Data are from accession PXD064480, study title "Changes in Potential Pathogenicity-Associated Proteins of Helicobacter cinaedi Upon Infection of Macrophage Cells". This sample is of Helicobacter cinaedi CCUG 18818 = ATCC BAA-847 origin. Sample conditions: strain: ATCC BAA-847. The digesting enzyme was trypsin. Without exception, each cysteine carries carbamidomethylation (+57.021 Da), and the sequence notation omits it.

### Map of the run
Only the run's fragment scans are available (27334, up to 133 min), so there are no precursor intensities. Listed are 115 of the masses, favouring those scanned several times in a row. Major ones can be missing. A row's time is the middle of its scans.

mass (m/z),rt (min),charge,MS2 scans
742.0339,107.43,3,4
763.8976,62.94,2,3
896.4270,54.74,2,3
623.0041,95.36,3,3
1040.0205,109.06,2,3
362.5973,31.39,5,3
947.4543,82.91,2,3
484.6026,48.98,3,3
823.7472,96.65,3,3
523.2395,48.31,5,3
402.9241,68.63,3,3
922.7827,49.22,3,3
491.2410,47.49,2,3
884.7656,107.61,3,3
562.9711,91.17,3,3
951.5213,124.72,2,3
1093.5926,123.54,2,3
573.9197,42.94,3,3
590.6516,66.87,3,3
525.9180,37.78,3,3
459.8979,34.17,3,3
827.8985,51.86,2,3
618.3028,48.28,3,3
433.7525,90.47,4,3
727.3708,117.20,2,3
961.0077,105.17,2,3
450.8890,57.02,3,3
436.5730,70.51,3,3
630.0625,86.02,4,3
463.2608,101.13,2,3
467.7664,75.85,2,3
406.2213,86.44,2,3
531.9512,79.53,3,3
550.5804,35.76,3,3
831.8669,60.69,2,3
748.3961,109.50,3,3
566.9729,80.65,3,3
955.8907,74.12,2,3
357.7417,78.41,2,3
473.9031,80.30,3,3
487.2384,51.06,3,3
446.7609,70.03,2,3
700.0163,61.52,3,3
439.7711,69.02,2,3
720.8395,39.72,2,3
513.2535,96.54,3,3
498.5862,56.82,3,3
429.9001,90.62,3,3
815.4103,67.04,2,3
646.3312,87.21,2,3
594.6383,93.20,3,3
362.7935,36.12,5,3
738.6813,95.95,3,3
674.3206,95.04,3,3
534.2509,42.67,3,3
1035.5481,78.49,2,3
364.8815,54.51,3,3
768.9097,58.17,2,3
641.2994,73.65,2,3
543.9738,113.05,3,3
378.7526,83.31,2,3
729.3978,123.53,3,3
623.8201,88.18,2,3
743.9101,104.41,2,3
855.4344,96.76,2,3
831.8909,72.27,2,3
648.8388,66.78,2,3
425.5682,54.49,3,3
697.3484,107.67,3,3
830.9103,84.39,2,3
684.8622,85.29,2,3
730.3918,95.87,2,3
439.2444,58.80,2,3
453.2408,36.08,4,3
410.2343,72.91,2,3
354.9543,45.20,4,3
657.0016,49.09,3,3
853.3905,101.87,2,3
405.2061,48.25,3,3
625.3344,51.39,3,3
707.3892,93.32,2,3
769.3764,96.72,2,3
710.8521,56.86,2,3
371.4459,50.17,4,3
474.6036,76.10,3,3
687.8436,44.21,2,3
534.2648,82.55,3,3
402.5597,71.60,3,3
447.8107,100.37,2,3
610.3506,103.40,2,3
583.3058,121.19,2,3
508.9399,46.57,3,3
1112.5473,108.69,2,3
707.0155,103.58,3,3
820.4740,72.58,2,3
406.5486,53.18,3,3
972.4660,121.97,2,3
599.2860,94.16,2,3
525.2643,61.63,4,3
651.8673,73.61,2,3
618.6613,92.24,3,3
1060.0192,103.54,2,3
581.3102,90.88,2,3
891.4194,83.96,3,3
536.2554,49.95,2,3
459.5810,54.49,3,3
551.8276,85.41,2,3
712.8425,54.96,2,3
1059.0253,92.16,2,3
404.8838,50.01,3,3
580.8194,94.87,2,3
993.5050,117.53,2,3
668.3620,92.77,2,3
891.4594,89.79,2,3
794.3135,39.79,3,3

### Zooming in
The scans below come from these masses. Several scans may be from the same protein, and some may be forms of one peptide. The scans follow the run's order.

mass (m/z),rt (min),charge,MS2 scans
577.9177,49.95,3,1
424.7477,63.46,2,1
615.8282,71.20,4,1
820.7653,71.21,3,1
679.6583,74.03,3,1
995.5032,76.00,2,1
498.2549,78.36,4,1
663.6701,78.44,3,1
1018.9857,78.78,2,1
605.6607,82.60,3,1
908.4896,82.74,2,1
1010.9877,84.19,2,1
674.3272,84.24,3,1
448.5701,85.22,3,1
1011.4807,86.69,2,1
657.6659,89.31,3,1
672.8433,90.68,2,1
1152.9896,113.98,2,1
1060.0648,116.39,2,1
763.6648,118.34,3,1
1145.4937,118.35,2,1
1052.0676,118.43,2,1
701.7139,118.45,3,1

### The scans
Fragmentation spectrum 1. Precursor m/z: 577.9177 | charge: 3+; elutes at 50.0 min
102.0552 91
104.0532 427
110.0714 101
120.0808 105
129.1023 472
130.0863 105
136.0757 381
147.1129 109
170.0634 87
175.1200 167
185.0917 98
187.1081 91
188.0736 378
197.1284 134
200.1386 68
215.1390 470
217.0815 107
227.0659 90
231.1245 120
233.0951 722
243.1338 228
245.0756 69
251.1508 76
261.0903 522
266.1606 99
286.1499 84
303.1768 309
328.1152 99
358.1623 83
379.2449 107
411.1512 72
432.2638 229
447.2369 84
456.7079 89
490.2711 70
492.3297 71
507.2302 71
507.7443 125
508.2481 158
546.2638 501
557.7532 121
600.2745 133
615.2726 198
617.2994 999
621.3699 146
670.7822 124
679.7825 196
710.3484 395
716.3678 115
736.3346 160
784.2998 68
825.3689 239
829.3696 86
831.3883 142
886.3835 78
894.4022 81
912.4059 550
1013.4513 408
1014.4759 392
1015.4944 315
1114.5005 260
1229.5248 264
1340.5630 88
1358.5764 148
Candidates, best first: none found
Seems to contain ions of: KHLLEYDDVANEQR, 3+, precursor 577.29. Ions: y1 175.1200, b2 266.1606, y2 303.1768, b3 379.2449, b4 492.3297, y4 546.2638, y5 617.2994, b5 621.3699, y6 716.3678

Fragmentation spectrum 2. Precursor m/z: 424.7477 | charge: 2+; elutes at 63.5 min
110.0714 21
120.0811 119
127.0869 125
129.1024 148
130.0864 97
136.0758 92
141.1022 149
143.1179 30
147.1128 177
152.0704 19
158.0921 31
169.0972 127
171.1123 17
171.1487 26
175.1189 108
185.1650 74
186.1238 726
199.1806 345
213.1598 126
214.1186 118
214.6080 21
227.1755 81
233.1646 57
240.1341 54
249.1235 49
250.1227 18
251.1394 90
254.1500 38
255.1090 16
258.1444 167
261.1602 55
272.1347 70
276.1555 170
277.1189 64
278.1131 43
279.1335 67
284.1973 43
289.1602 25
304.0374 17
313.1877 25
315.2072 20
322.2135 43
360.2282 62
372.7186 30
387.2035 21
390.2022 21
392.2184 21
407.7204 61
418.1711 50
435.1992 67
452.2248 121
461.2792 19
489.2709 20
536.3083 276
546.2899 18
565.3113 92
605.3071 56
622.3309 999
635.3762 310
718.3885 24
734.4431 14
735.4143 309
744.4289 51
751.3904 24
Candidates, best first:
#1 NVVLFEK (almost certain, 98%)
From: Thioredoxin reductase (trxB_1, A0AAI8MK11)
Matched peaks: {"a2": 186.1238, "y5": 635.3762, "y4": 536.3083, "y1": 147.1128, "y2": 276.1555, "y2-H2O": 258.1444, "y1-H2O": 129.1024, "imm. F": 120.0811, "b2": 214.1186, "y1-NH3": 130.0864, "internal VLF": 360.2282, "b3": 313.1877, "internal LFE": 390.2022, "internal VLFE": 489.2709, "y6": 734.4431}

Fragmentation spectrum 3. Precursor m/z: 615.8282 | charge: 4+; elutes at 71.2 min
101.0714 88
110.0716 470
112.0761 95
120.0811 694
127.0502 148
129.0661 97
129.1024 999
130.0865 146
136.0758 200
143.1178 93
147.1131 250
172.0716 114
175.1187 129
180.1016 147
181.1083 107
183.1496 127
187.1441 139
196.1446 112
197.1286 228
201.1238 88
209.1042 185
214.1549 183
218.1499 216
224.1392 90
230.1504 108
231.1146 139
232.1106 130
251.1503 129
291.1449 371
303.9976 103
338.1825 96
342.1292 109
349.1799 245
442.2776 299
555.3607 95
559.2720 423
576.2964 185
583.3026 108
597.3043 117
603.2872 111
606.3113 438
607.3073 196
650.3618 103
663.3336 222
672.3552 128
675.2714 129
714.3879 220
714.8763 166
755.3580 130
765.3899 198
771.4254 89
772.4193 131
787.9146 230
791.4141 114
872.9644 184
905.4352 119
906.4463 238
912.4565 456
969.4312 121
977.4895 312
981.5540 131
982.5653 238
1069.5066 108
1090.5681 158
Candidates, best first:
#1 QITKEN[Deamidated]GIFSIHLADKSTEQAK at M+1 (highly likely, 90%)
From: Thioredoxin reductase (trxB_1, A0AAI8MK11)
Matched peaks: {"y1-H2O": 129.1024, "imm. F": 120.0811, "imm. H": 110.0716, "y5-NH3": 559.2720, "y9": 977.4895, "y1": 147.1131, "b6-H2O^2+": 349.1799, "y8": 906.4463, "y14^2+": 787.9146, "y6": 663.3336, "y13^2+": 714.3879, "y2": 218.1499, "y5": 576.2964, "y16^2+": 872.9644, "a2": 214.1549, "y10": 1090.5681, "y1-NH3": 130.0865, "b7-NH3": 755.3580, "internal IH": 251.1503, "y7": 791.4141, "b5-NH3": 583.3026, "internal TK": 230.1504, "internal SIH": 338.1825, "b2-H2O": 224.1392, "a1": 101.0714, "y2-NH3": 201.1238}

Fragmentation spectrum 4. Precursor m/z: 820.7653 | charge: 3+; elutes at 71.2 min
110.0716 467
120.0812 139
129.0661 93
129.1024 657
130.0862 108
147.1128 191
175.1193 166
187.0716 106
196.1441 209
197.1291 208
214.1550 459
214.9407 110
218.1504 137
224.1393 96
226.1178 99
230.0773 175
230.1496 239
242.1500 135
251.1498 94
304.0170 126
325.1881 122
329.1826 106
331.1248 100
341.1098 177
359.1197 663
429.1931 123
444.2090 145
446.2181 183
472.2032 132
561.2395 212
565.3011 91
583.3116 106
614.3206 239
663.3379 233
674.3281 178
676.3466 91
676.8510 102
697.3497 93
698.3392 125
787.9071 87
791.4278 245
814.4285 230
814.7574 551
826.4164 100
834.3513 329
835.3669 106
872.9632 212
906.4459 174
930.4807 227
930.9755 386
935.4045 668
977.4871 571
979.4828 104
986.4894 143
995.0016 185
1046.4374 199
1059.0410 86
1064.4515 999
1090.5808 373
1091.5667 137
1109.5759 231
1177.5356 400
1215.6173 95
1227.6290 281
Candidates, best first:
#1 QITKEN[Deamidated]GIFSIHLADKSTEQAK at M+1 (highly likely, 90%)
From: Thioredoxin reductase (trxB_1, A0AAI8MK11)
Matched peaks: {"y1-H2O": 129.1024, "y9": 977.4871, "precursor-NH3^3+": 814.7574, "imm. H": 110.0716, "a2": 214.1550, "y17^2+ M+1": 930.9755, "y10": 1090.5808, "y11": 1227.6290, "y7": 791.4278, "y11^2+": 614.3206, "internal TK": 230.1496, "y6": 663.3379, "y20^2+": 1109.5759, "precursor-H2O^3+": 814.4285, "y17^2+": 930.4807, "y16^2+": 872.9632, "y1": 147.1128, "y18^2+": 995.0016, "y8": 906.4459, "y18-NH3^2+": 986.4894, "imm. F": 120.0812, "y2": 218.1504, "b2": 242.1500, "b6-NH3": 698.3392, "b3-H2O": 325.1881, "y1-NH3": 130.0862, "b5-NH3": 583.3116, "y3-NH3": 329.1826, "internal AD": 187.0716, "b12-NH3^2+": 676.8510, "b15-NH3^2+": 826.4164, "b2-H2O": 224.1393, "b11-NH3": 1215.6173, "internal IH": 251.1498, "b6-H2O": 697.3497, "b12-H2O^2+": 676.3466, "y14^2+": 787.9071, "y19^2+": 1059.0410}

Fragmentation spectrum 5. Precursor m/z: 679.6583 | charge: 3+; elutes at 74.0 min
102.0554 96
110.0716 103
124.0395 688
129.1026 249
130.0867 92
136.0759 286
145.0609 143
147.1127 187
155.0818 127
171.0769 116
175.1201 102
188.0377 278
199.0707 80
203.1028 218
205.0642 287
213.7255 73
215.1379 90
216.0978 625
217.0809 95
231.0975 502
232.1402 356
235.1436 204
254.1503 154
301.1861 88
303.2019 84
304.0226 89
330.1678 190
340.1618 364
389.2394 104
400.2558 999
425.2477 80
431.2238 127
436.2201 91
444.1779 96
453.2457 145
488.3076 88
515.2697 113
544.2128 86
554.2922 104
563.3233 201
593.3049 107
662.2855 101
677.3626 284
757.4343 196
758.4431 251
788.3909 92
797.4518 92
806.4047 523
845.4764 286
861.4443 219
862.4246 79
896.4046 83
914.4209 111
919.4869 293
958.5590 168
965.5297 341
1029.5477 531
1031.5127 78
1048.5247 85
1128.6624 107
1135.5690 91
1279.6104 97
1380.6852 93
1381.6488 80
Candidates, best first:
#1 GM[Oxidation]PGGQITGSSEIENYPGVK (almost certain, 99%)
From: Thioredoxin reductase (trxB_1, A0AAI8MK11)
Matched peaks: {"y4": 400.2558, "y7": 806.4047, "internal PGGQ": 340.1618, "y8": 919.4869, "b2": 205.0642, "imm. Y": 136.0759, "y6": 677.3626, "y1-H2O": 129.1026, "y5": 563.3233, "internal SEI": 330.1678, "y1": 147.1127, "internal PGV": 254.1503, "internal PGGQI": 453.2457, "b7-CH4SO": 593.3049, "internal PGGQIT": 554.2922, "y12": 1279.6104, "imm. E": 102.0554, "y13": 1380.6852, "y1-NH3": 130.0867, "y7-H2O": 788.3909, "y10": 1135.5690, "b6": 544.2128, "y9": 1048.5247, "y3": 303.2019, "y9-NH3": 1031.5127}

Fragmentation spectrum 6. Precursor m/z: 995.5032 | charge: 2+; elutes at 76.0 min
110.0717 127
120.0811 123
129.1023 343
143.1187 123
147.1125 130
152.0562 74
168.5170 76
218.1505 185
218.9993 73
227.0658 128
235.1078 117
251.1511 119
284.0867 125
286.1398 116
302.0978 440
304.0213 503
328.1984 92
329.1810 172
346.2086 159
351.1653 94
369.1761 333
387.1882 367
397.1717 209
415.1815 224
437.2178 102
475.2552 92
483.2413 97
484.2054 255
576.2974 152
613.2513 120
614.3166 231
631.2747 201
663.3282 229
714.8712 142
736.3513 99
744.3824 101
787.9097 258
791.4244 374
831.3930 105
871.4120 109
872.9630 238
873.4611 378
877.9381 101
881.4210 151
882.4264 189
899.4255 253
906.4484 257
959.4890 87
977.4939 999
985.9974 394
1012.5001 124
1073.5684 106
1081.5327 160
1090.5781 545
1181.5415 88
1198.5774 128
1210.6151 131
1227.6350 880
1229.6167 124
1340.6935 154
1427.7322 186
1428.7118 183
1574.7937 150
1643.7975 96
Candidates, best first:
#1 EN[Deamidated]GIFSIHLADKSTEQAK at M+1 (highly likely, 90%)
From: Thioredoxin reductase (trxB_1, A0AAI8MK11)
Matched peaks: {"y9": 977.4939, "y11": 1227.6350, "y10": 1090.5781, "b3": 302.0978, "precursor-H2O^2+": 985.9974, "y16^2+ M+1": 873.4611, "y7": 791.4244, "a4": 387.1882, "y1-H2O": 129.1023, "y14^2+": 787.9097, "y8": 906.4484, "b8": 899.4255, "y16^2+": 872.9630, "y11^2+": 614.3166, "y6": 663.3282, "b4": 415.1815, "b4-H2O": 397.1717, "b6-H2O": 631.2747, "b8-H2O M+1": 882.4264, "y13": 1427.7322, "y2": 218.1505, "y3-NH3": 329.1810, "y3": 346.2086, "y12": 1340.6935, "y5": 576.2974, "b8-H2O": 881.4210, "y14": 1574.7937, "y11-NH3": 1210.6151, "y1": 147.1125, "b11": 1198.5774, "b2-H2O": 227.0658, "imm. H": 110.0717, "b3-H2O": 284.0867, "b9": 1012.5001, "imm. F": 120.0811, "internal IH": 251.1511, "internal FS": 235.1078, "internal N[Deamidated]GI": 286.1398, "y10-NH3": 1073.5684, "b15": 1643.7975, "y3-H2O": 328.1984, "y4": 475.2552, "b11-NH3": 1181.5415, "y9-H2O": 959.4890}

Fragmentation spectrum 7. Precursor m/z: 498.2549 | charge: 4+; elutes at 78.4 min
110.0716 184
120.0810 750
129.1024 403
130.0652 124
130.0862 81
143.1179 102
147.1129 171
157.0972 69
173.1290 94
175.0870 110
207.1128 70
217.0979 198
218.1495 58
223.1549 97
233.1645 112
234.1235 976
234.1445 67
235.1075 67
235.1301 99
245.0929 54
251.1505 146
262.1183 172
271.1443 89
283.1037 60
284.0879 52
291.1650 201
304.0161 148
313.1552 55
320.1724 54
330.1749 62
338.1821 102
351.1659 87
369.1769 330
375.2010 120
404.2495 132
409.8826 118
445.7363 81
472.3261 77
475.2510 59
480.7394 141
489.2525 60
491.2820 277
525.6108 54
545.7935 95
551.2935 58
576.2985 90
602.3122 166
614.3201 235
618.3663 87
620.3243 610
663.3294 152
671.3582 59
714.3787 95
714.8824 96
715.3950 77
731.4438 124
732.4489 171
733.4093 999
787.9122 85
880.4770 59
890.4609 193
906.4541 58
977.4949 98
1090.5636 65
Candidates, best first:
#1 EN[Deamidated]GIFSIHLADKSTEQAK at M+1 (highly likely, 90%)
From: Thioredoxin reductase (trxB_1, A0AAI8MK11)
Matched peaks: {"imm. F": 120.0810, "y1-H2O": 129.1024, "y11^2+": 614.3201, "imm. H": 110.0716, "y1": 147.1129, "y6": 663.3294, "y9-NH3^2+": 480.7394, "y11^3+": 409.8826, "internal SIH": 338.1821, "y9": 977.4949, "y13^2+ M+1": 714.8824, "y10^2+": 545.7935, "y13^2+": 714.3787, "y5": 576.2985, "y14^2+": 787.9122, "y1-NH3": 130.0862, "y9^2+": 489.2525, "y4": 475.2510, "y2": 218.1495, "y8": 906.4541, "internal SIH-H2O": 320.1724, "y14^3+": 525.6108, "b3-H2O": 284.0879}

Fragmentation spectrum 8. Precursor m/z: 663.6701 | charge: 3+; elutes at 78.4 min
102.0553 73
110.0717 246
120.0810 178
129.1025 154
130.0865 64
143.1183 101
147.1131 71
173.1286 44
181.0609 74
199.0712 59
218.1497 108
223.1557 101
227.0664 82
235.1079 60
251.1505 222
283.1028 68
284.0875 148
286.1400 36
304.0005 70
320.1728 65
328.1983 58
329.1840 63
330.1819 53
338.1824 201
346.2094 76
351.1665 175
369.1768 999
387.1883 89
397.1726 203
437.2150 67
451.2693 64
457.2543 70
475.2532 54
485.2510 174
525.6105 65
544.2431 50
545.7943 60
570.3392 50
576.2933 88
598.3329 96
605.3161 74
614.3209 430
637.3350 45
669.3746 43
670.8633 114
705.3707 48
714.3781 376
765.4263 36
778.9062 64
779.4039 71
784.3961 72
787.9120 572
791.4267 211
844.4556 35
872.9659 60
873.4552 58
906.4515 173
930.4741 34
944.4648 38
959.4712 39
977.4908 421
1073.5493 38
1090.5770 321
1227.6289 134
Candidates, best first:
#1 EN[Deamidated]GIFSIHLADKSTEQAK (highly likely, 90%)
From: Thioredoxin reductase (trxB_1, A0AAI8MK11)
Matched peaks: {"y14^2+": 787.9120, "y11^2+": 614.3209, "y9": 977.4908, "y13^2+": 714.3781, "y10": 1090.5770, "imm. H": 110.0717, "internal IH": 251.1505, "y7": 791.4267, "b4-H2O": 397.1726, "internal SIH": 338.1824, "imm. F": 120.0810, "internal FSIH": 485.2510, "y8": 906.4515, "y1-H2O": 129.1025, "b3-H2O": 284.0875, "y11": 1227.6289, "y12^2+": 670.8633, "y2": 218.1497, "internal IH-CO": 223.1557, "y5": 576.2933, "b2-H2O": 227.0664, "y3": 346.2094, "y11-H2O^2+": 605.3161, "a1": 102.0553, "y14-NH3^2+": 779.4039, "y1": 147.1131, "internal HLAD": 437.2150, "internal SIH-H2O": 320.1728, "internal SIHL": 451.2693, "y14-H2O^2+": 778.9062, "y1-NH3": 130.0865, "y3-NH3": 329.1840, "y10^2+": 545.7943, "y16^2+": 872.9659, "internal FS": 235.1079, "y3-H2O": 328.1983, "y4": 475.2532, "b5-H2O": 544.2431, "y13-H2O^2+": 705.3707, "y9-H2O": 959.4712, "y10-NH3": 1073.5493, "internal N[Deamidated]GI": 286.1400, "y15^2+": 844.4556, "y17^2+": 930.4741}

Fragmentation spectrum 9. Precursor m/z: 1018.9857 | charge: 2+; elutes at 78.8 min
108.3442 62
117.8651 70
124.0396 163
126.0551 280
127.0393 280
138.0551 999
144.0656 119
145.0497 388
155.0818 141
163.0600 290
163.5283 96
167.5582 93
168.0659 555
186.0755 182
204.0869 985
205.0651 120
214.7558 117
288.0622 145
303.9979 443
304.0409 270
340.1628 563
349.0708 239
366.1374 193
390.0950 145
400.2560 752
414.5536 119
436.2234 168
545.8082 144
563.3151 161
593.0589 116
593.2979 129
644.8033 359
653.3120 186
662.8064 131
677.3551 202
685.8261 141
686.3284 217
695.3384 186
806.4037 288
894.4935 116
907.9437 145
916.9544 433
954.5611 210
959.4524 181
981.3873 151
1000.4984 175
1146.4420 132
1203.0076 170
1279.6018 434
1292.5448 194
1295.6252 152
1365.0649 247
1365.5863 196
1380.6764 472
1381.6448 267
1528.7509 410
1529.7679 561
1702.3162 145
Same neutral mass as scan 5, in a different charge state, but 5 min later. The peaks in common include scan 5's b2, y4, y5, y6, y7, y12 and y13.
Candidates, best first:
#1 GM[Oxidation]PGGQITGSSEIENYPGVK (highly likely, 90%)
From: Thioredoxin reductase (trxB_1, A0AAI8MK11)
Matched peaks: {"y4": 400.2560, "internal PGGQ": 340.1628, "y13": 1380.6764, "y12": 1279.6018, "y18^2+": 916.9544, "y7": 806.4037, "y6": 677.3551, "y5": 563.3151, "y18-H2O^2+": 907.9437, "b2": 205.0651}

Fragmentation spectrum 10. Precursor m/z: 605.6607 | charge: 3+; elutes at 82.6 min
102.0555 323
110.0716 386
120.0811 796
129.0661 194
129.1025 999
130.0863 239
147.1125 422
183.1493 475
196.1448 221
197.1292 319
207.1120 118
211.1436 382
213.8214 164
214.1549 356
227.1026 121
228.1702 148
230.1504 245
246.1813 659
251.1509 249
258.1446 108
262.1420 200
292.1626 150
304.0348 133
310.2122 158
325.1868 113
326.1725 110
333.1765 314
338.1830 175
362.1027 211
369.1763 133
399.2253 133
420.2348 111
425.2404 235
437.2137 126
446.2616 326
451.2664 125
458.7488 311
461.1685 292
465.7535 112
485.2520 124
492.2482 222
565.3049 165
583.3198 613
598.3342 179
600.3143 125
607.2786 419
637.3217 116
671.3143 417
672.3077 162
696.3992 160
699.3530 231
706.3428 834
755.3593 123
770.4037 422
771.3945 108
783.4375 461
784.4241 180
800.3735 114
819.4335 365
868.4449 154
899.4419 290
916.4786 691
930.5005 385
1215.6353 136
Candidates, best first:
#1 QITKEN[Deamidated]GIFSIHLADK (highly likely, 95%)
From: Thioredoxin reductase (trxB_1, A0AAI8MK11)
Matched peaks: {"y1-H2O": 129.1025, "imm. F": 120.0811, "y5": 583.3198, "y7": 783.4375, "y1": 147.1125, "imm. H": 110.0716, "y8": 930.5005, "a2": 214.1549, "y4": 446.2616, "imm. E": 102.0555, "y3": 333.1765, "y1-NH3": 130.0863, "y2": 262.1420, "internal SIH": 338.1830, "y5-H2O": 565.3049, "y6": 696.3992, "b8-NH3": 868.4449, "y5^2+": 292.1626, "y11": 1215.6353, "internal HLAD": 437.2137, "internal SIHL": 451.2664, "internal FSIH": 485.2520, "b7-NH3": 755.3593, "b3-H2O": 325.1868, "y8^2+": 465.7535, "b3-NH3": 326.1725}

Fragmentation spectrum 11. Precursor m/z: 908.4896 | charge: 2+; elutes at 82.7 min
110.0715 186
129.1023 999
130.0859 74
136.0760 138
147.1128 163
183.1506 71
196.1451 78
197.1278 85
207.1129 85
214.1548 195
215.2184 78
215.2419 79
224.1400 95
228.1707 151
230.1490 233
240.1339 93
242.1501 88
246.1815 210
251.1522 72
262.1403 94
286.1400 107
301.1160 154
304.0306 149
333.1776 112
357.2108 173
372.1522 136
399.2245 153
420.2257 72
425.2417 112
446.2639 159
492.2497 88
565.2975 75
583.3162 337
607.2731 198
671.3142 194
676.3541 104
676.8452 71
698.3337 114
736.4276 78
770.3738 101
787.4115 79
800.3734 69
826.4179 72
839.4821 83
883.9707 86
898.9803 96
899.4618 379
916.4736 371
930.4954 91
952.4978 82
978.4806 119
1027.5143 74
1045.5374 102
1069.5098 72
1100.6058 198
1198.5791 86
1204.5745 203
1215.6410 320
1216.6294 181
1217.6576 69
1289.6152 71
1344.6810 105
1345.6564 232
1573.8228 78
Candidates, best first:
#1 QITKEN[Deamidated]GIFSIHLADK at M+1 (highly likely, 90%)
From: Thioredoxin reductase (trxB_1, A0AAI8MK11)
Matched peaks: {"y1-H2O": 129.1023, "precursor-NH3^2+": 899.4618, "y5": 583.3162, "y11": 1215.6410, "y10": 1100.6058, "a2": 214.1548, "imm. H": 110.0715, "y1": 147.1128, "y4": 446.2639, "b6-NH3": 698.3337, "y3": 333.1776, "internal N[Deamidated]GI": 286.1400, "y12": 1344.6810, "b12-H2O^2+": 676.3541, "precursor-H2O^2+": 898.9803, "b2-H2O": 224.1400, "y2": 262.1403, "y8": 930.4954, "b2": 242.1501, "y14^2+": 787.4115, "y14": 1573.8228, "y1-NH3": 130.0859, "b15-NH3^2+": 826.4179, "b12-NH3^2+": 676.8452}

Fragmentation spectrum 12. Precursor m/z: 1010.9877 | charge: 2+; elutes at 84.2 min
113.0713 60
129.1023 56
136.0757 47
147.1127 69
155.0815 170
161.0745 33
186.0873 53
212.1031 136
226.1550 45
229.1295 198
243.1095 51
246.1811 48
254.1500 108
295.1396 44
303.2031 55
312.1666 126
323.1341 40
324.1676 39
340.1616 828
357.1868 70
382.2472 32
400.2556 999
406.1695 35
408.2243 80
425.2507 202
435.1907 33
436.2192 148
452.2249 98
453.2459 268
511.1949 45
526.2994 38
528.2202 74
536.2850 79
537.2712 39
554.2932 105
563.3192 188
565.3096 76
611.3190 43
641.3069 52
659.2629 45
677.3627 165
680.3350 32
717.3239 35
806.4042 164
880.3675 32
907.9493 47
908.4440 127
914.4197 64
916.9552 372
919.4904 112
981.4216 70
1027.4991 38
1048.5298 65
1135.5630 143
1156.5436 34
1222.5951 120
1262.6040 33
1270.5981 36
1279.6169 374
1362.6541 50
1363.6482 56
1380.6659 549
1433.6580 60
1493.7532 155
Compared with scan 5, this peptide measures about 15.99 Da lighter. Shared peaks include scan 5's y5, y6, y7, y8, y9, y10, y12 and y13. Moved by the same mass: that scan's b6 to 528.2202.
Candidates, best first:
#1 GMPGGQITGSSEIENYPGVK (almost certain, 99%)
From: Thioredoxin reductase (trxB_1, A0AAI8MK11)
Matched peaks: {"y4": 400.2556, "internal PGGQ": 340.1616, "y13": 1380.6659, "y12": 1279.6169, "y18^2+": 916.9552, "internal PGGQI": 453.2459, "y5": 563.3192, "internal PG": 155.0815, "y6": 677.3627, "y7": 806.4042, "y14": 1493.7532, "y10": 1135.5630, "internal PGG": 212.1031, "y18-NH3^2+": 908.4440, "y11": 1222.5951, "y8": 919.4904, "internal PGV": 254.1500, "internal PGGQIT": 554.2932, "b6": 528.2202, "y1": 147.1127, "y9": 1048.5298, "y1-H2O": 129.1023, "y13-NH3": 1363.6482, "y3": 303.2031, "internal GQ": 186.0873, "b7": 641.3069, "internal GGQ": 243.1095, "y13-H2O": 1362.6541, "y2": 246.1811, "imm. Y": 136.0757, "y18-H2O^2+": 907.9493, "b6-NH3": 511.1949, "a2": 161.0745, "y4-H2O": 382.2472}

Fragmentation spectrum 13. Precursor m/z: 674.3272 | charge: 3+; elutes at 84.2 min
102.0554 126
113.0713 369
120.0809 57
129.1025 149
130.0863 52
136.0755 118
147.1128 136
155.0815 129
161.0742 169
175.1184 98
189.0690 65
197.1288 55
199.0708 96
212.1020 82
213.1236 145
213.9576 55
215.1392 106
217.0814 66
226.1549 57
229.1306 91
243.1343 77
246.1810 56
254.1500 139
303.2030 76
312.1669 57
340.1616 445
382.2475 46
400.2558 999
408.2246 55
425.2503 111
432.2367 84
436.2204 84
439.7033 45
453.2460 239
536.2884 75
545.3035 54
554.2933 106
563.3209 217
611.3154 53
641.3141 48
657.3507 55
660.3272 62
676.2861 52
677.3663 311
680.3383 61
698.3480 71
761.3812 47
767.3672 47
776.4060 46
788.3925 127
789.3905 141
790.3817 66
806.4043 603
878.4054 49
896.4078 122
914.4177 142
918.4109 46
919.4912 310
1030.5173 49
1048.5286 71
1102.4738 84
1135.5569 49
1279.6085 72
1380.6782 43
Same neutral mass as scan 12, in a different charge state and at about the same time. Shared peaks include that scan's y5, y6, y7, y8, y9, y10, y12 and y13.
Candidates, best first:
#1 GMPGGQITGSSEIENYPGVK (almost certain, 99%)
From: Thioredoxin reductase (trxB_1, A0AAI8MK11)
Matched peaks: {"y4": 400.2558, "y7": 806.4043, "internal PGGQ": 340.1616, "y6": 677.3663, "y8": 919.4912, "internal PGGQI": 453.2460, "y5": 563.3209, "a2": 161.0742, "y1-H2O": 129.1025, "y7-NH3": 789.3905, "internal PGV": 254.1500, "y1": 147.1128, "internal PG": 155.0815, "y7-H2O": 788.3925, "imm. E": 102.0554, "imm. Y": 136.0755, "internal IT": 215.1392, "internal PGGQIT": 554.2933, "internal SE-H2O": 199.0708, "b12": 1102.4738, "internal PGG": 212.1020, "internal EI": 243.1343, "y3": 303.2030, "y12": 1279.6085, "y9": 1048.5286, "internal SE": 217.0814, "b2": 189.0690, "y6-NH3": 660.3272, "y2": 246.1810, "internal IT-H2O": 197.1288, "y1-NH3": 130.0863, "y10": 1135.5569, "y9-H2O": 1030.5173, "b7": 641.3141, "y4-H2O": 382.2475, "y13": 1380.6782}

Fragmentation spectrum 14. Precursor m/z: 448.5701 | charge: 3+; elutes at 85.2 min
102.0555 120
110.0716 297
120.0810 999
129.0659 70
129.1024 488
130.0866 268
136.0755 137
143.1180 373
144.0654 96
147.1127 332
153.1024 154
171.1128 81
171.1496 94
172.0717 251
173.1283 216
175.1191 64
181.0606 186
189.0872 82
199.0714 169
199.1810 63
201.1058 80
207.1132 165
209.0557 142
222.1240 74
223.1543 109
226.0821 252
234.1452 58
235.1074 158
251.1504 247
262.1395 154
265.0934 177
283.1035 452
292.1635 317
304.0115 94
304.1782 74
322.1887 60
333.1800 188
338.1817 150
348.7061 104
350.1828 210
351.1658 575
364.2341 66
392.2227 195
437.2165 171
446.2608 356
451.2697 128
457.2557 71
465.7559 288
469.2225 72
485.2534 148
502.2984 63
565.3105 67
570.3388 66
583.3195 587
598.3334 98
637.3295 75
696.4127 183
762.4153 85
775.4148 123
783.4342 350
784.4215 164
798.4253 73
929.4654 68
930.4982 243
Relative to scan 10, this peptide measures about 471.27 Da lighter. Shared peaks include that scan's y2, y3, y4, y5, y5^2+, y7, y8 and y8^2+.
Candidates, best first:
#1 ENGIFSIHLADK (almost certain, 99%)
From: Thioredoxin reductase (trxB_1, A0AAI8MK11)
Matched peaks: {"imm. F": 120.0810, "y5": 583.3195, "y1-H2O": 129.1024, "b3-H2O": 283.1035, "internal GI-CO": 143.1180, "y4": 446.2608, "y7": 783.4342, "y1": 147.1127, "y5^2+": 292.1635, "imm. H": 110.0716, "y8^2+": 465.7559, "y1-NH3": 130.0866, "b2-H2O": 226.0821, "internal NG": 172.0717, "internal IH": 251.1504, "y8": 930.4982, "y7^2+": 392.2227, "y3": 333.1800, "internal HLAD": 437.2165, "internal FS-CO": 207.1132, "internal FS": 235.1074, "y2": 262.1395, "internal SIH": 338.1817, "internal FSIH": 485.2534, "internal SIHL": 451.2697, "a1": 102.0555, "internal IH-CO": 223.1543, "y6^2+": 348.7061, "internal GI": 171.1128, "y5-H2O": 565.3105, "internal IHL": 364.2341, "internal HLA": 322.1887}

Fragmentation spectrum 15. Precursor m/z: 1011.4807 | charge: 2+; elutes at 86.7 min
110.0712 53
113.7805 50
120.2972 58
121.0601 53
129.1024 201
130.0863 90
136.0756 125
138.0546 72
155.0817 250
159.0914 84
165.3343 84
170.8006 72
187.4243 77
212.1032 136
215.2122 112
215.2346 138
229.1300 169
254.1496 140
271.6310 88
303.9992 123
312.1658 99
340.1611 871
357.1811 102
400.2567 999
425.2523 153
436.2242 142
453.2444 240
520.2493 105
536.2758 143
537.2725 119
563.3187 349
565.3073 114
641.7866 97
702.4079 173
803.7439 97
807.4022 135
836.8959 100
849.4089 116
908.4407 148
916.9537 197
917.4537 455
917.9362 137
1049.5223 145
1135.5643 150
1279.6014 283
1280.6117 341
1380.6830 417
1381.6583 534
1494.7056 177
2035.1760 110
Against scan 12, this peptide measures about 0.99 Da heavier. The peaks in common include that scan's y4 and y5. Moved by the same mass, divided by the ion's charge: that scan's y7 to 807.4022, y9 to 1049.5223, y12 to 1280.6117, y13 to 1381.6583, y18^2+ to 917.4537.
Candidates, best first:
#1 GMPGGQITGSSEIEN[Deamidated]YPGVK (highly likely, 90%)
From: Thioredoxin reductase (trxB_1, A0AAI8MK11)
Matched peaks: {"y4": 400.2567, "internal PGGQ": 340.1611, "y13": 1381.6583, "y18^2+": 917.4537, "y5": 563.3187, "y12": 1280.6117, "y1-H2O": 129.1024, "y18-H2O^2+": 908.4407, "y9": 1049.5223, "internal PGV": 254.1496, "internal PGG": 212.1032, "y7": 807.4022, "imm. Y": 136.0756, "y1-NH3": 130.0863}

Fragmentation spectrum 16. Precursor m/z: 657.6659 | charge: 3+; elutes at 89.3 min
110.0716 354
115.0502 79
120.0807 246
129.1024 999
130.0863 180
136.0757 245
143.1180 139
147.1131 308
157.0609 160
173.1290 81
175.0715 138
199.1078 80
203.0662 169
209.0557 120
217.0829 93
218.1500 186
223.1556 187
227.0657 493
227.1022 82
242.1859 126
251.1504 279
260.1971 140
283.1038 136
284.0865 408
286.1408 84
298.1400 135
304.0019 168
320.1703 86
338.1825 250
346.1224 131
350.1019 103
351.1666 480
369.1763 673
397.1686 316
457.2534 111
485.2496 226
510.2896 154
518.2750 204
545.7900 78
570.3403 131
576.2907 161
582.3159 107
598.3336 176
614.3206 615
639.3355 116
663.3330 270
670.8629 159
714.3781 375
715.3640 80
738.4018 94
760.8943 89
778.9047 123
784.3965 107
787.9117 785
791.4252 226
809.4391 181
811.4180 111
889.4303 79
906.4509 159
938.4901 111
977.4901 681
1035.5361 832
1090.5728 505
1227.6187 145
Relative to scan 8, this peptide measures about 18.01 Da lighter. The peaks in common include that scan's y8, y9, y10, y10^2+, y11^2+, y12^2+, y13^2+ and y14^2+.
Candidates, best first:
#1 EN[Ammonia-loss]GIFSIHLADKSTEQAK (more likely than not, 75%)
From: Thioredoxin reductase (trxB_1, A0AAI8MK11), if the peptide is right
Matched peaks: {"y1-H2O": 129.1024, "y14^2+": 787.9117, "y9": 977.4901, "a4": 369.1763, "y11^2+": 614.3206, "y10": 1090.5728, "b2": 227.0657, "b3": 284.0865, "y13^2+": 714.3781, "imm. H": 110.0716, "b4": 397.1686, "y1": 147.1131, "internal IH": 251.1504, "y6": 663.3330, "internal SIH": 338.1825, "imm. F": 120.0807, "internal FSIH": 485.2496, "y7": 791.4252, "internal IH-CO": 223.1556, "y2": 218.1500, "y1-NH3": 130.0863, "y8": 906.4509, "y12^2+": 670.8629, "y14-H2O^2+": 778.9047, "b2-H2O": 209.0557, "y16^3+": 582.3159, "internal SIH-H2O": 320.1703, "y8-NH3": 889.4303, "y10^2+": 545.7900}

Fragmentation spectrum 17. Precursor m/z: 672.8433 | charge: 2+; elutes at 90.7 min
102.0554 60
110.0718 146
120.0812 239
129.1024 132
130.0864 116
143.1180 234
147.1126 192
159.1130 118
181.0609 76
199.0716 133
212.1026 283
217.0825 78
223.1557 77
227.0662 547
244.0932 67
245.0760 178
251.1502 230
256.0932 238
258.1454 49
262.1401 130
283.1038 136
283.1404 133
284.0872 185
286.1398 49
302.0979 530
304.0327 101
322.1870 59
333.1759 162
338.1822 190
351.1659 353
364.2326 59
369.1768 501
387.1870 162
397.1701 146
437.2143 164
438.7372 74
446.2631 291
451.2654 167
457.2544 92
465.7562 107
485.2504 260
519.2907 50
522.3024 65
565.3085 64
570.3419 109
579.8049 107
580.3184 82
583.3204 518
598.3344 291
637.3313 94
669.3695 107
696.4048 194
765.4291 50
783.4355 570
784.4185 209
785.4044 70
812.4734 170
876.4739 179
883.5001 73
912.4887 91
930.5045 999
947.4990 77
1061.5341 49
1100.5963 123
Relative to scan 14, this peptide measures about 0.98 Da heavier. The peaks in common include that scan's y1, y2, y3, y4, y5, y7, y8 and y8^2+.
Candidates, best first:
#1 EN[Deamidated]GIFSIHLADK (highly likely, 95%)
From: Thioredoxin reductase (trxB_1, A0AAI8MK11)
Matched peaks: {"y8": 930.5045, "y7": 783.4355, "b2-H2O": 227.0662, "b3": 302.0979, "y5": 583.3204, "y4": 446.2631, "internal FSIH": 485.2504, "imm. F": 120.0812, "internal IH": 251.1502, "y6": 696.4048, "y1": 147.1126, "internal SIH": 338.1822, "b3-H2O": 284.0872, "b2": 245.0760, "internal SIHL": 451.2654, "internal HLAD": 437.2143, "y3": 333.1759, "b4-H2O": 397.1701, "imm. H": 110.0718, "y1-H2O": 129.1024, "y2": 262.1401, "y1-NH3": 130.0864, "y8^2+": 465.7562, "y8-H2O": 912.4887, "a2": 217.0825, "internal IH-CO": 223.1557, "y9^2+": 522.3024, "y5-H2O": 565.3085, "a1": 102.0554, "internal IHL": 364.2326, "internal HLA": 322.1870, "y7-H2O": 765.4291, "internal N[Deamidated]GI": 286.1398}

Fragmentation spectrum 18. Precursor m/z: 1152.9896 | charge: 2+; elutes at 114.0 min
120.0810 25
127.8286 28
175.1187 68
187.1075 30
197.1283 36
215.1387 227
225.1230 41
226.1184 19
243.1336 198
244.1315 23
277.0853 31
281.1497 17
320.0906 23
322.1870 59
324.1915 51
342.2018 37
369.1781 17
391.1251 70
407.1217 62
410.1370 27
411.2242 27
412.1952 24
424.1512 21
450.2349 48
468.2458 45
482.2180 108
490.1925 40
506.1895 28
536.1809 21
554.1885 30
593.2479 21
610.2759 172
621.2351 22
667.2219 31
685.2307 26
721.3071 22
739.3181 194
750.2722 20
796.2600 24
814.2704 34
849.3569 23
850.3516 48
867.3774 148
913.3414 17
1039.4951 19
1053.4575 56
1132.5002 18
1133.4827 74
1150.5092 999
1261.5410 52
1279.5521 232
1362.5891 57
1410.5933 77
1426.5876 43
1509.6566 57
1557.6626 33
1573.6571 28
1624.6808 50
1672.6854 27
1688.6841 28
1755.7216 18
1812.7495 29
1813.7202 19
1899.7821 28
Candidates, best first:
#1 EIVSGM[Oxidation]DFMEPWQEQCFR (more likely than not, 70%)
#2 EIVSGMDFM[Oxidation]EPWQEQCFR (less likely, 30%)
Positional isomers that this scan does not fully resolve.
From: Thioredoxin reductase (trxB_1, A0AAI8MK11)
Matched peaks for the first candidate: {"y8": 1150.5092, "y9": 1279.5521, "a2": 215.1387, "b2": 243.1336, "y5": 739.3181, "y4": 610.2759, "y6": 867.3774, "y3": 482.2180, "y10": 1410.5933, "y8-NH3": 1133.4827, "y1": 175.1187, "internal SGM[Oxidation]D": 407.1217, "y2": 322.1870, "y7": 1053.4575, "y9-H2O": 1261.5410, "b3-H2O": 324.1915, "y6-NH3": 850.3516, "b5-H2O": 468.2458, "b2-H2O": 225.1230, "b3": 342.2018, "y11": 1557.6626, "internal VS": 187.1075, "y14-CH4SO": 1812.7495, "y15-CH4SO": 1899.7821, "y12": 1672.6854, "b4-H2O": 411.2242, "internal M[Oxidation]DF": 410.1370, "imm. F": 120.0810, "internal PWQ": 412.1952, "internal GM[Oxidation]D": 320.0906, "y5-H2O": 721.3071, "y4-NH3": 593.2479, "y8-H2O": 1132.5002, "y13-CH4SO": 1755.7216}

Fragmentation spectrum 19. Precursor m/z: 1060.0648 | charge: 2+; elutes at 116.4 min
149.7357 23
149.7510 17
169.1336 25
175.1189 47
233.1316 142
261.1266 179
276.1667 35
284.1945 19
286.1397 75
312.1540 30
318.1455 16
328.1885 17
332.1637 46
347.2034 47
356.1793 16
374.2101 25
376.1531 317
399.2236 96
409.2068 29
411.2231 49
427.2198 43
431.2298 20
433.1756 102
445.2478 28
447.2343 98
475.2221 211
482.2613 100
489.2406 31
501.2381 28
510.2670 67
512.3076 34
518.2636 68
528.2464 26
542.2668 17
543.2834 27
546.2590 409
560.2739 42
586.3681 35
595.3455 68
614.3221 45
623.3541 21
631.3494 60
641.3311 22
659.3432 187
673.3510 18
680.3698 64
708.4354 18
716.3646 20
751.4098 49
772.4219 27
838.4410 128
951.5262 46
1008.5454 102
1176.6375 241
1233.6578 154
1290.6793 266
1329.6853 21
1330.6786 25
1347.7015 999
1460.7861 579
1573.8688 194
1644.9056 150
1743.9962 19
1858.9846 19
Candidates, best first:
#1 M[Oxidation]IDVAIIGGGPAGLSAGLYATR (almost certain, 99%)
From: Thioredoxin reductase (trxB_1, A0AAI8MK11)
Matched peaks: {"y15": 1347.7015, "y16": 1460.7861, "b5": 546.2590, "b3": 376.1531, "y14": 1290.6793, "y12": 1176.6375, "b4": 475.2221, "y17": 1573.8688, "b6": 659.3432, "b2": 261.1266, "y13": 1233.6578, "y18": 1644.9056, "a2": 233.1316, "y8": 838.4410, "y10": 1008.5454, "b5-CH4SO": 482.2613, "internal IDVA": 399.2236, "internal DVA": 286.1397, "b6-CH4SO": 595.3455, "a5": 518.2636, "y4": 510.2670, "y6": 680.3698, "a6": 631.3494, "y7": 751.4098, "b4-CH4SO": 411.2231, "y1": 175.1189, "y3": 347.2034, "y9": 951.5262, "y2": 276.1667, "b3-CH4SO": 312.1540, "b7": 772.4219, "b5-H2O": 528.2464, "y15-NH3": 1330.6786, "b6-H2O": 641.3311, "y5": 623.3541, "y15-H2O": 1329.6853, "internal VAI": 284.1945, "internal IDV": 328.1885}

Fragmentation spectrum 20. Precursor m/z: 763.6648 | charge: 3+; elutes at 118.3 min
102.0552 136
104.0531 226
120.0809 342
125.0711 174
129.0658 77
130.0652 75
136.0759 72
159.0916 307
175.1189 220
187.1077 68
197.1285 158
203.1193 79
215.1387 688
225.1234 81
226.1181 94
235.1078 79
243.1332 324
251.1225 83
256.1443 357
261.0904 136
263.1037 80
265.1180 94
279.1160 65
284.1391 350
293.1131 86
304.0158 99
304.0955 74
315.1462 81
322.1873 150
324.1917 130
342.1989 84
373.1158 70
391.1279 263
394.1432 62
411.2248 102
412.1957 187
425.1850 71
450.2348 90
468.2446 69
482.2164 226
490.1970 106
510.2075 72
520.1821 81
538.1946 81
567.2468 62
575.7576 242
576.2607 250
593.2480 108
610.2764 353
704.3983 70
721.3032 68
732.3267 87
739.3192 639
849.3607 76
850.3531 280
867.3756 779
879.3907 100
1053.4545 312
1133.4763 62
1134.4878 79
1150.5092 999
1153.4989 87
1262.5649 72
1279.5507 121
Candidates, best first:
#1 EIVSGMDFMEPWQEQCFR (almost certain, 99%)
From: Thioredoxin reductase (trxB_1, A0AAI8MK11)
Matched peaks: {"y8": 1150.5092, "y6": 867.3756, "a2": 215.1387, "y5": 739.3192, "internal PW-CO": 256.1443, "y4": 610.2764, "internal PW": 284.1391, "imm. F": 120.0809, "b2": 243.1332, "y7": 1053.4545, "imm. W": 159.0916, "y6-NH3": 850.3531, "internal SGMD": 391.1279, "y8^2+ M+1": 576.2607, "y8^2+": 575.7576, "y3": 482.2164, "imm. M": 104.0531, "y1": 175.1189, "internal PWQ": 412.1957, "y2": 322.1873, "a1": 102.0552, "internal ME": 261.0904, "b3-H2O": 324.1917, "y9": 1279.5507, "y4-NH3": 593.2480, "b4-H2O": 411.2248, "b8": 879.3907, "b7": 732.3267, "b3": 342.1989, "internal FM-CO": 251.1225, "b2-H2O": 225.1234, "internal WQ": 315.1462, "internal DF": 263.1037, "internal DF-CO": 235.1078, "y8-NH3 M+1": 1134.4878, "y6-H2O": 849.3607, "internal GMD": 304.0955, "y6-H2O^2+": 425.1850, "b5-H2O": 468.2446, "y5-H2O": 721.3032, "internal VS": 187.1077, "internal FM": 279.1160, "y8-NH3": 1133.4763, "y8-NH3^2+": 567.2468, "internal MDF": 394.1432}

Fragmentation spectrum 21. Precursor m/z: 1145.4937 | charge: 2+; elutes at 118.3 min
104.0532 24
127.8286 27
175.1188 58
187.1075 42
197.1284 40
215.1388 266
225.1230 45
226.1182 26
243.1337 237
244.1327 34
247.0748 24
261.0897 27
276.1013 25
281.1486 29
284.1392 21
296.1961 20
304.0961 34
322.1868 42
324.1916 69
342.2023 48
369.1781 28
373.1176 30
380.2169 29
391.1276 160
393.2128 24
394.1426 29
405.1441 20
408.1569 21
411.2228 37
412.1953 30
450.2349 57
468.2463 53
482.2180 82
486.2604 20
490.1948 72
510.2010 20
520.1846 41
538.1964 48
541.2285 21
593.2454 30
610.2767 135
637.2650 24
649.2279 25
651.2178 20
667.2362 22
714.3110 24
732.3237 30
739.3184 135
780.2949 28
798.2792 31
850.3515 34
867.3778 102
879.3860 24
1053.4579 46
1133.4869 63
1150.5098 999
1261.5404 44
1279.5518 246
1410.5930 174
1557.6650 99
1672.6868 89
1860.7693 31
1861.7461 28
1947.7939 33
Candidates, best first:
#1 EIVSGMDFMEPWQEQCFR at M+1 (almost certain, 99%)
From: Thioredoxin reductase (trxB_1, A0AAI8MK11)
Matched peaks: {"y8": 1150.5098, "a2": 215.1388, "y9": 1279.5518, "b2": 243.1337, "y10": 1410.5930, "internal SGMD": 391.1276, "y4": 610.2767, "y5": 739.3184, "y6": 867.3778, "y11": 1557.6650, "y12": 1672.6868, "y3": 482.2180, "b3-H2O": 324.1916, "y8-NH3": 1133.4869, "y1": 175.1188, "b5-H2O": 468.2463, "b3": 342.2023, "y7": 1053.4579, "b2-H2O": 225.1230, "y9-H2O": 1261.5404, "internal VS": 187.1075, "y2": 322.1868, "b4-H2O": 411.2228, "y6-NH3": 850.3515, "internal GMD": 304.0961, "y15": 1947.7939, "internal PWQ": 412.1953, "y4-NH3": 593.2454, "b7": 732.3237, "internal MDF": 394.1426, "internal ME": 261.0897, "internal SGM": 276.1013, "b7-H2O": 714.3110, "imm. M": 104.0532, "b8": 879.3860, "internal MD": 247.0748, "internal FME": 408.1569, "internal PW": 284.1392, "b5": 486.2604}

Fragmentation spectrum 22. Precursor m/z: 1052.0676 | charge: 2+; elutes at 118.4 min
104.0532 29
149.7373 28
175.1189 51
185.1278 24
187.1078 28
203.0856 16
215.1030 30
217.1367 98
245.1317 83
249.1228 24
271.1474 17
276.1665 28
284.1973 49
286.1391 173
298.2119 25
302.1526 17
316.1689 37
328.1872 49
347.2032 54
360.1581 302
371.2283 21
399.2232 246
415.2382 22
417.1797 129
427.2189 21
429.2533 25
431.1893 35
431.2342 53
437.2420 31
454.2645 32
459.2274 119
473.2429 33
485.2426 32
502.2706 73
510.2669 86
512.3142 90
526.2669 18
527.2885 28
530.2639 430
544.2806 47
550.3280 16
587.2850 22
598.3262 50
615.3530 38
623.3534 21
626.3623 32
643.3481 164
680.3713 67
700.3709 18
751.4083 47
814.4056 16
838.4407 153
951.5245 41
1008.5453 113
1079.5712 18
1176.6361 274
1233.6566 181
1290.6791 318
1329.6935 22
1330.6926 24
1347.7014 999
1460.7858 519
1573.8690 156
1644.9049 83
Relative to scan 19, this peptide measures about 15.99 Da lighter. Shared peaks include that scan's y10, y12, y13, y14, y15, y16, y17 and y18. Shifted by that mass: scan 19's b2 to 245.1317, b3 to 360.1581, b4 to 459.2274, b5 to 530.2639, b6 to 643.3481.
Candidates, best first:
#1 MIDVAIIGGGPAGLSAGLYATR (almost certain, 99%)
From: Thioredoxin reductase (trxB_1, A0AAI8MK11)
Matched peaks: {"y15": 1347.7014, "y16": 1460.7858, "b5": 530.2639, "y14": 1290.6791, "b3": 360.1581, "y12": 1176.6361, "internal IDVA": 399.2232, "y13": 1233.6566, "internal DVA": 286.1391, "b6": 643.3481, "y17": 1573.8690, "y8": 838.4407, "b4": 459.2274, "y10": 1008.5453, "a2": 217.1367, "y4": 510.2669, "b2": 245.1317, "y18": 1644.9049, "a5": 502.2706, "y6": 680.3713, "y3": 347.2032, "a4": 431.2342, "y1": 175.1189, "internal VAI": 284.1973, "internal IDV": 328.1872, "y7": 751.4083, "y9": 951.5245, "a6": 615.3530, "internal DV": 215.1030, "imm. M": 104.0532, "internal DV-CO": 187.1078, "y2": 276.1665, "internal AII": 298.2119, "internal AI": 185.1278, "y15-H2O M+1": 1330.6926, "y15-H2O": 1329.6935, "y5": 623.3534}

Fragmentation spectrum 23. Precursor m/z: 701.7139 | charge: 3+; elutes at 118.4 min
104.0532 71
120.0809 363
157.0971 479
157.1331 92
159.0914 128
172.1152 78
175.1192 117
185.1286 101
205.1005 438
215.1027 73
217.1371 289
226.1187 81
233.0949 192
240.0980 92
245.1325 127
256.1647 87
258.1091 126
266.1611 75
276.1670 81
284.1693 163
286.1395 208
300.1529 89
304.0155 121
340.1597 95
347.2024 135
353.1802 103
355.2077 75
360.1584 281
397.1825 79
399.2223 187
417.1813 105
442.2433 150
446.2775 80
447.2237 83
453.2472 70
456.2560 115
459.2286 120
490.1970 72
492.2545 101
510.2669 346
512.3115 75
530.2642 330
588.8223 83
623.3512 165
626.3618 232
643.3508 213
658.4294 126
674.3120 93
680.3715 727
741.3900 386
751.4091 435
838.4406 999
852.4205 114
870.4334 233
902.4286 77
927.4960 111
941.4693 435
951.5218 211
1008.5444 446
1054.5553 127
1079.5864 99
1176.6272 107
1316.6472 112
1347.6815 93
Same neutral mass as scan 22, at another charge and at about the same time. Recurring here: that scan's y4, y5, y6, y7, y8, y9, y10 and y12.
Candidates, best first:
#1 MIDVAIIGGGPAGLSAGLYATR (almost certain, 99%)
From: Thioredoxin reductase (trxB_1, A0AAI8MK11)
Matched peaks: {"y8": 838.4406, "y6": 680.3715, "y10": 1008.5444, "y7": 751.4091, "y4": 510.2669, "b5": 530.2642, "a2": 217.1371, "b3": 360.1584, "b6": 643.3508, "y9": 951.5218, "internal DVA": 286.1395, "internal IDVA": 399.2223, "y5": 623.3512, "y3": 347.2024, "b2": 245.1325, "b4": 459.2286, "y1": 175.1192, "b10": 927.4960, "y12": 1176.6272, "y4-H2O": 492.2545, "internal AI": 185.1286, "y11": 1079.5864, "internal AI-CO": 157.1331, "y12^2+": 588.8223, "y2": 276.1670, "internal GPA": 226.1187, "internal DV": 215.1027, "imm. M": 104.0532}

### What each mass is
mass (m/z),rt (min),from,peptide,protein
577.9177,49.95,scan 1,unknown,-
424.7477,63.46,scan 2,NVVLFEK,Thioredoxin reductase (A0AAI8MK11)
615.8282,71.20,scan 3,QITKEN[Deamidated]GIFSIHLADKSTEQAK at M+1,Thioredoxin reductase (A0AAI8MK11)
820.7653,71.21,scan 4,QITKEN[Deamidated]GIFSIHLADKSTEQAK at M+1,Thioredoxin reductase (A0AAI8MK11)
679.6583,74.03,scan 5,GM[Oxidation]PGGQITGSSEIENYPGVK,Thioredoxin reductase (A0AAI8MK11)
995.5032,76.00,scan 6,EN[Deamidated]GIFSIHLADKSTEQAK at M+1,Thioredoxin reductase (A0AAI8MK11)
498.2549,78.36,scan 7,EN[Deamidated]GIFSIHLADKSTEQAK at M+1,Thioredoxin reductase (A0AAI8MK11)
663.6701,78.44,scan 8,EN[Deamidated]GIFSIHLADKSTEQAK,Thioredoxin reductase (A0AAI8MK11)
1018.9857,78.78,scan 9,GM[Oxidation]PGGQITGSSEIENYPGVK,Thioredoxin reductase (A0AAI8MK11)
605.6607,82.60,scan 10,QITKEN[Deamidated]GIFSIHLADK,Thioredoxin reductase (A0AAI8MK11)
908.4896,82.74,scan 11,QITKEN[Deamidated]GIFSIHLADK at M+1,Thioredoxin reductase (A0AAI8MK11)
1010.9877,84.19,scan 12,GMPGGQITGSSEIENYPGVK,Thioredoxin reductase (A0AAI8MK11)
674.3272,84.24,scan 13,GMPGGQITGSSEIENYPGVK,Thioredoxin reductase (A0AAI8MK11)
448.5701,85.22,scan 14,ENGIFSIHLADK,Thioredoxin reductase (A0AAI8MK11)
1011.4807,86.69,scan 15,GMPGGQITGSSEIEN[Deamidated]YPGVK,Thioredoxin reductase (A0AAI8MK11)
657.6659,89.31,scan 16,EN[Ammonia-loss]GIFSIHLADKSTEQAK (uncertain),"Thioredoxin reductase (A0AAI8MK11), if the peptide is right"
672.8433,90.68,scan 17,EN[Deamidated]GIFSIHLADK,Thioredoxin reductase (A0AAI8MK11)
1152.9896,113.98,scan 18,EIVSGM[Oxidation]DFMEPWQEQCFR (site uncertain),Thioredoxin reductase (A0AAI8MK11)
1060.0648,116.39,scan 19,M[Oxidation]IDVAIIGGGPAGLSAGLYATR,Thioredoxin reductase (A0AAI8MK11)
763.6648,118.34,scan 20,EIVSGMDFMEPWQEQCFR,Thioredoxin reductase (A0AAI8MK11)
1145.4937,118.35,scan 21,EIVSGMDFMEPWQEQCFR at M+1,Thioredoxin reductase (A0AAI8MK11)
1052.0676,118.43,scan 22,MIDVAIIGGGPAGLSAGLYATR,Thioredoxin reductase (A0AAI8MK11)
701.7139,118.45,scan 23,MIDVAIIGGGPAGLSAGLYATR,Thioredoxin reductase (A0AAI8MK11)

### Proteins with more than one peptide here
- Scans 2, 3, 4, 5, 6, 7, 8, 9, 10, 11, 12, 13, 14, 15, 17, 18, 19, 20, 21, 22 and 23: 8 peptides of Thioredoxin reductase (trxB_1, A0AAI8MK11). These scans cover residues 1-22, 27-71 and 83-104 of its 311 residues. Scan 16 may belong here too.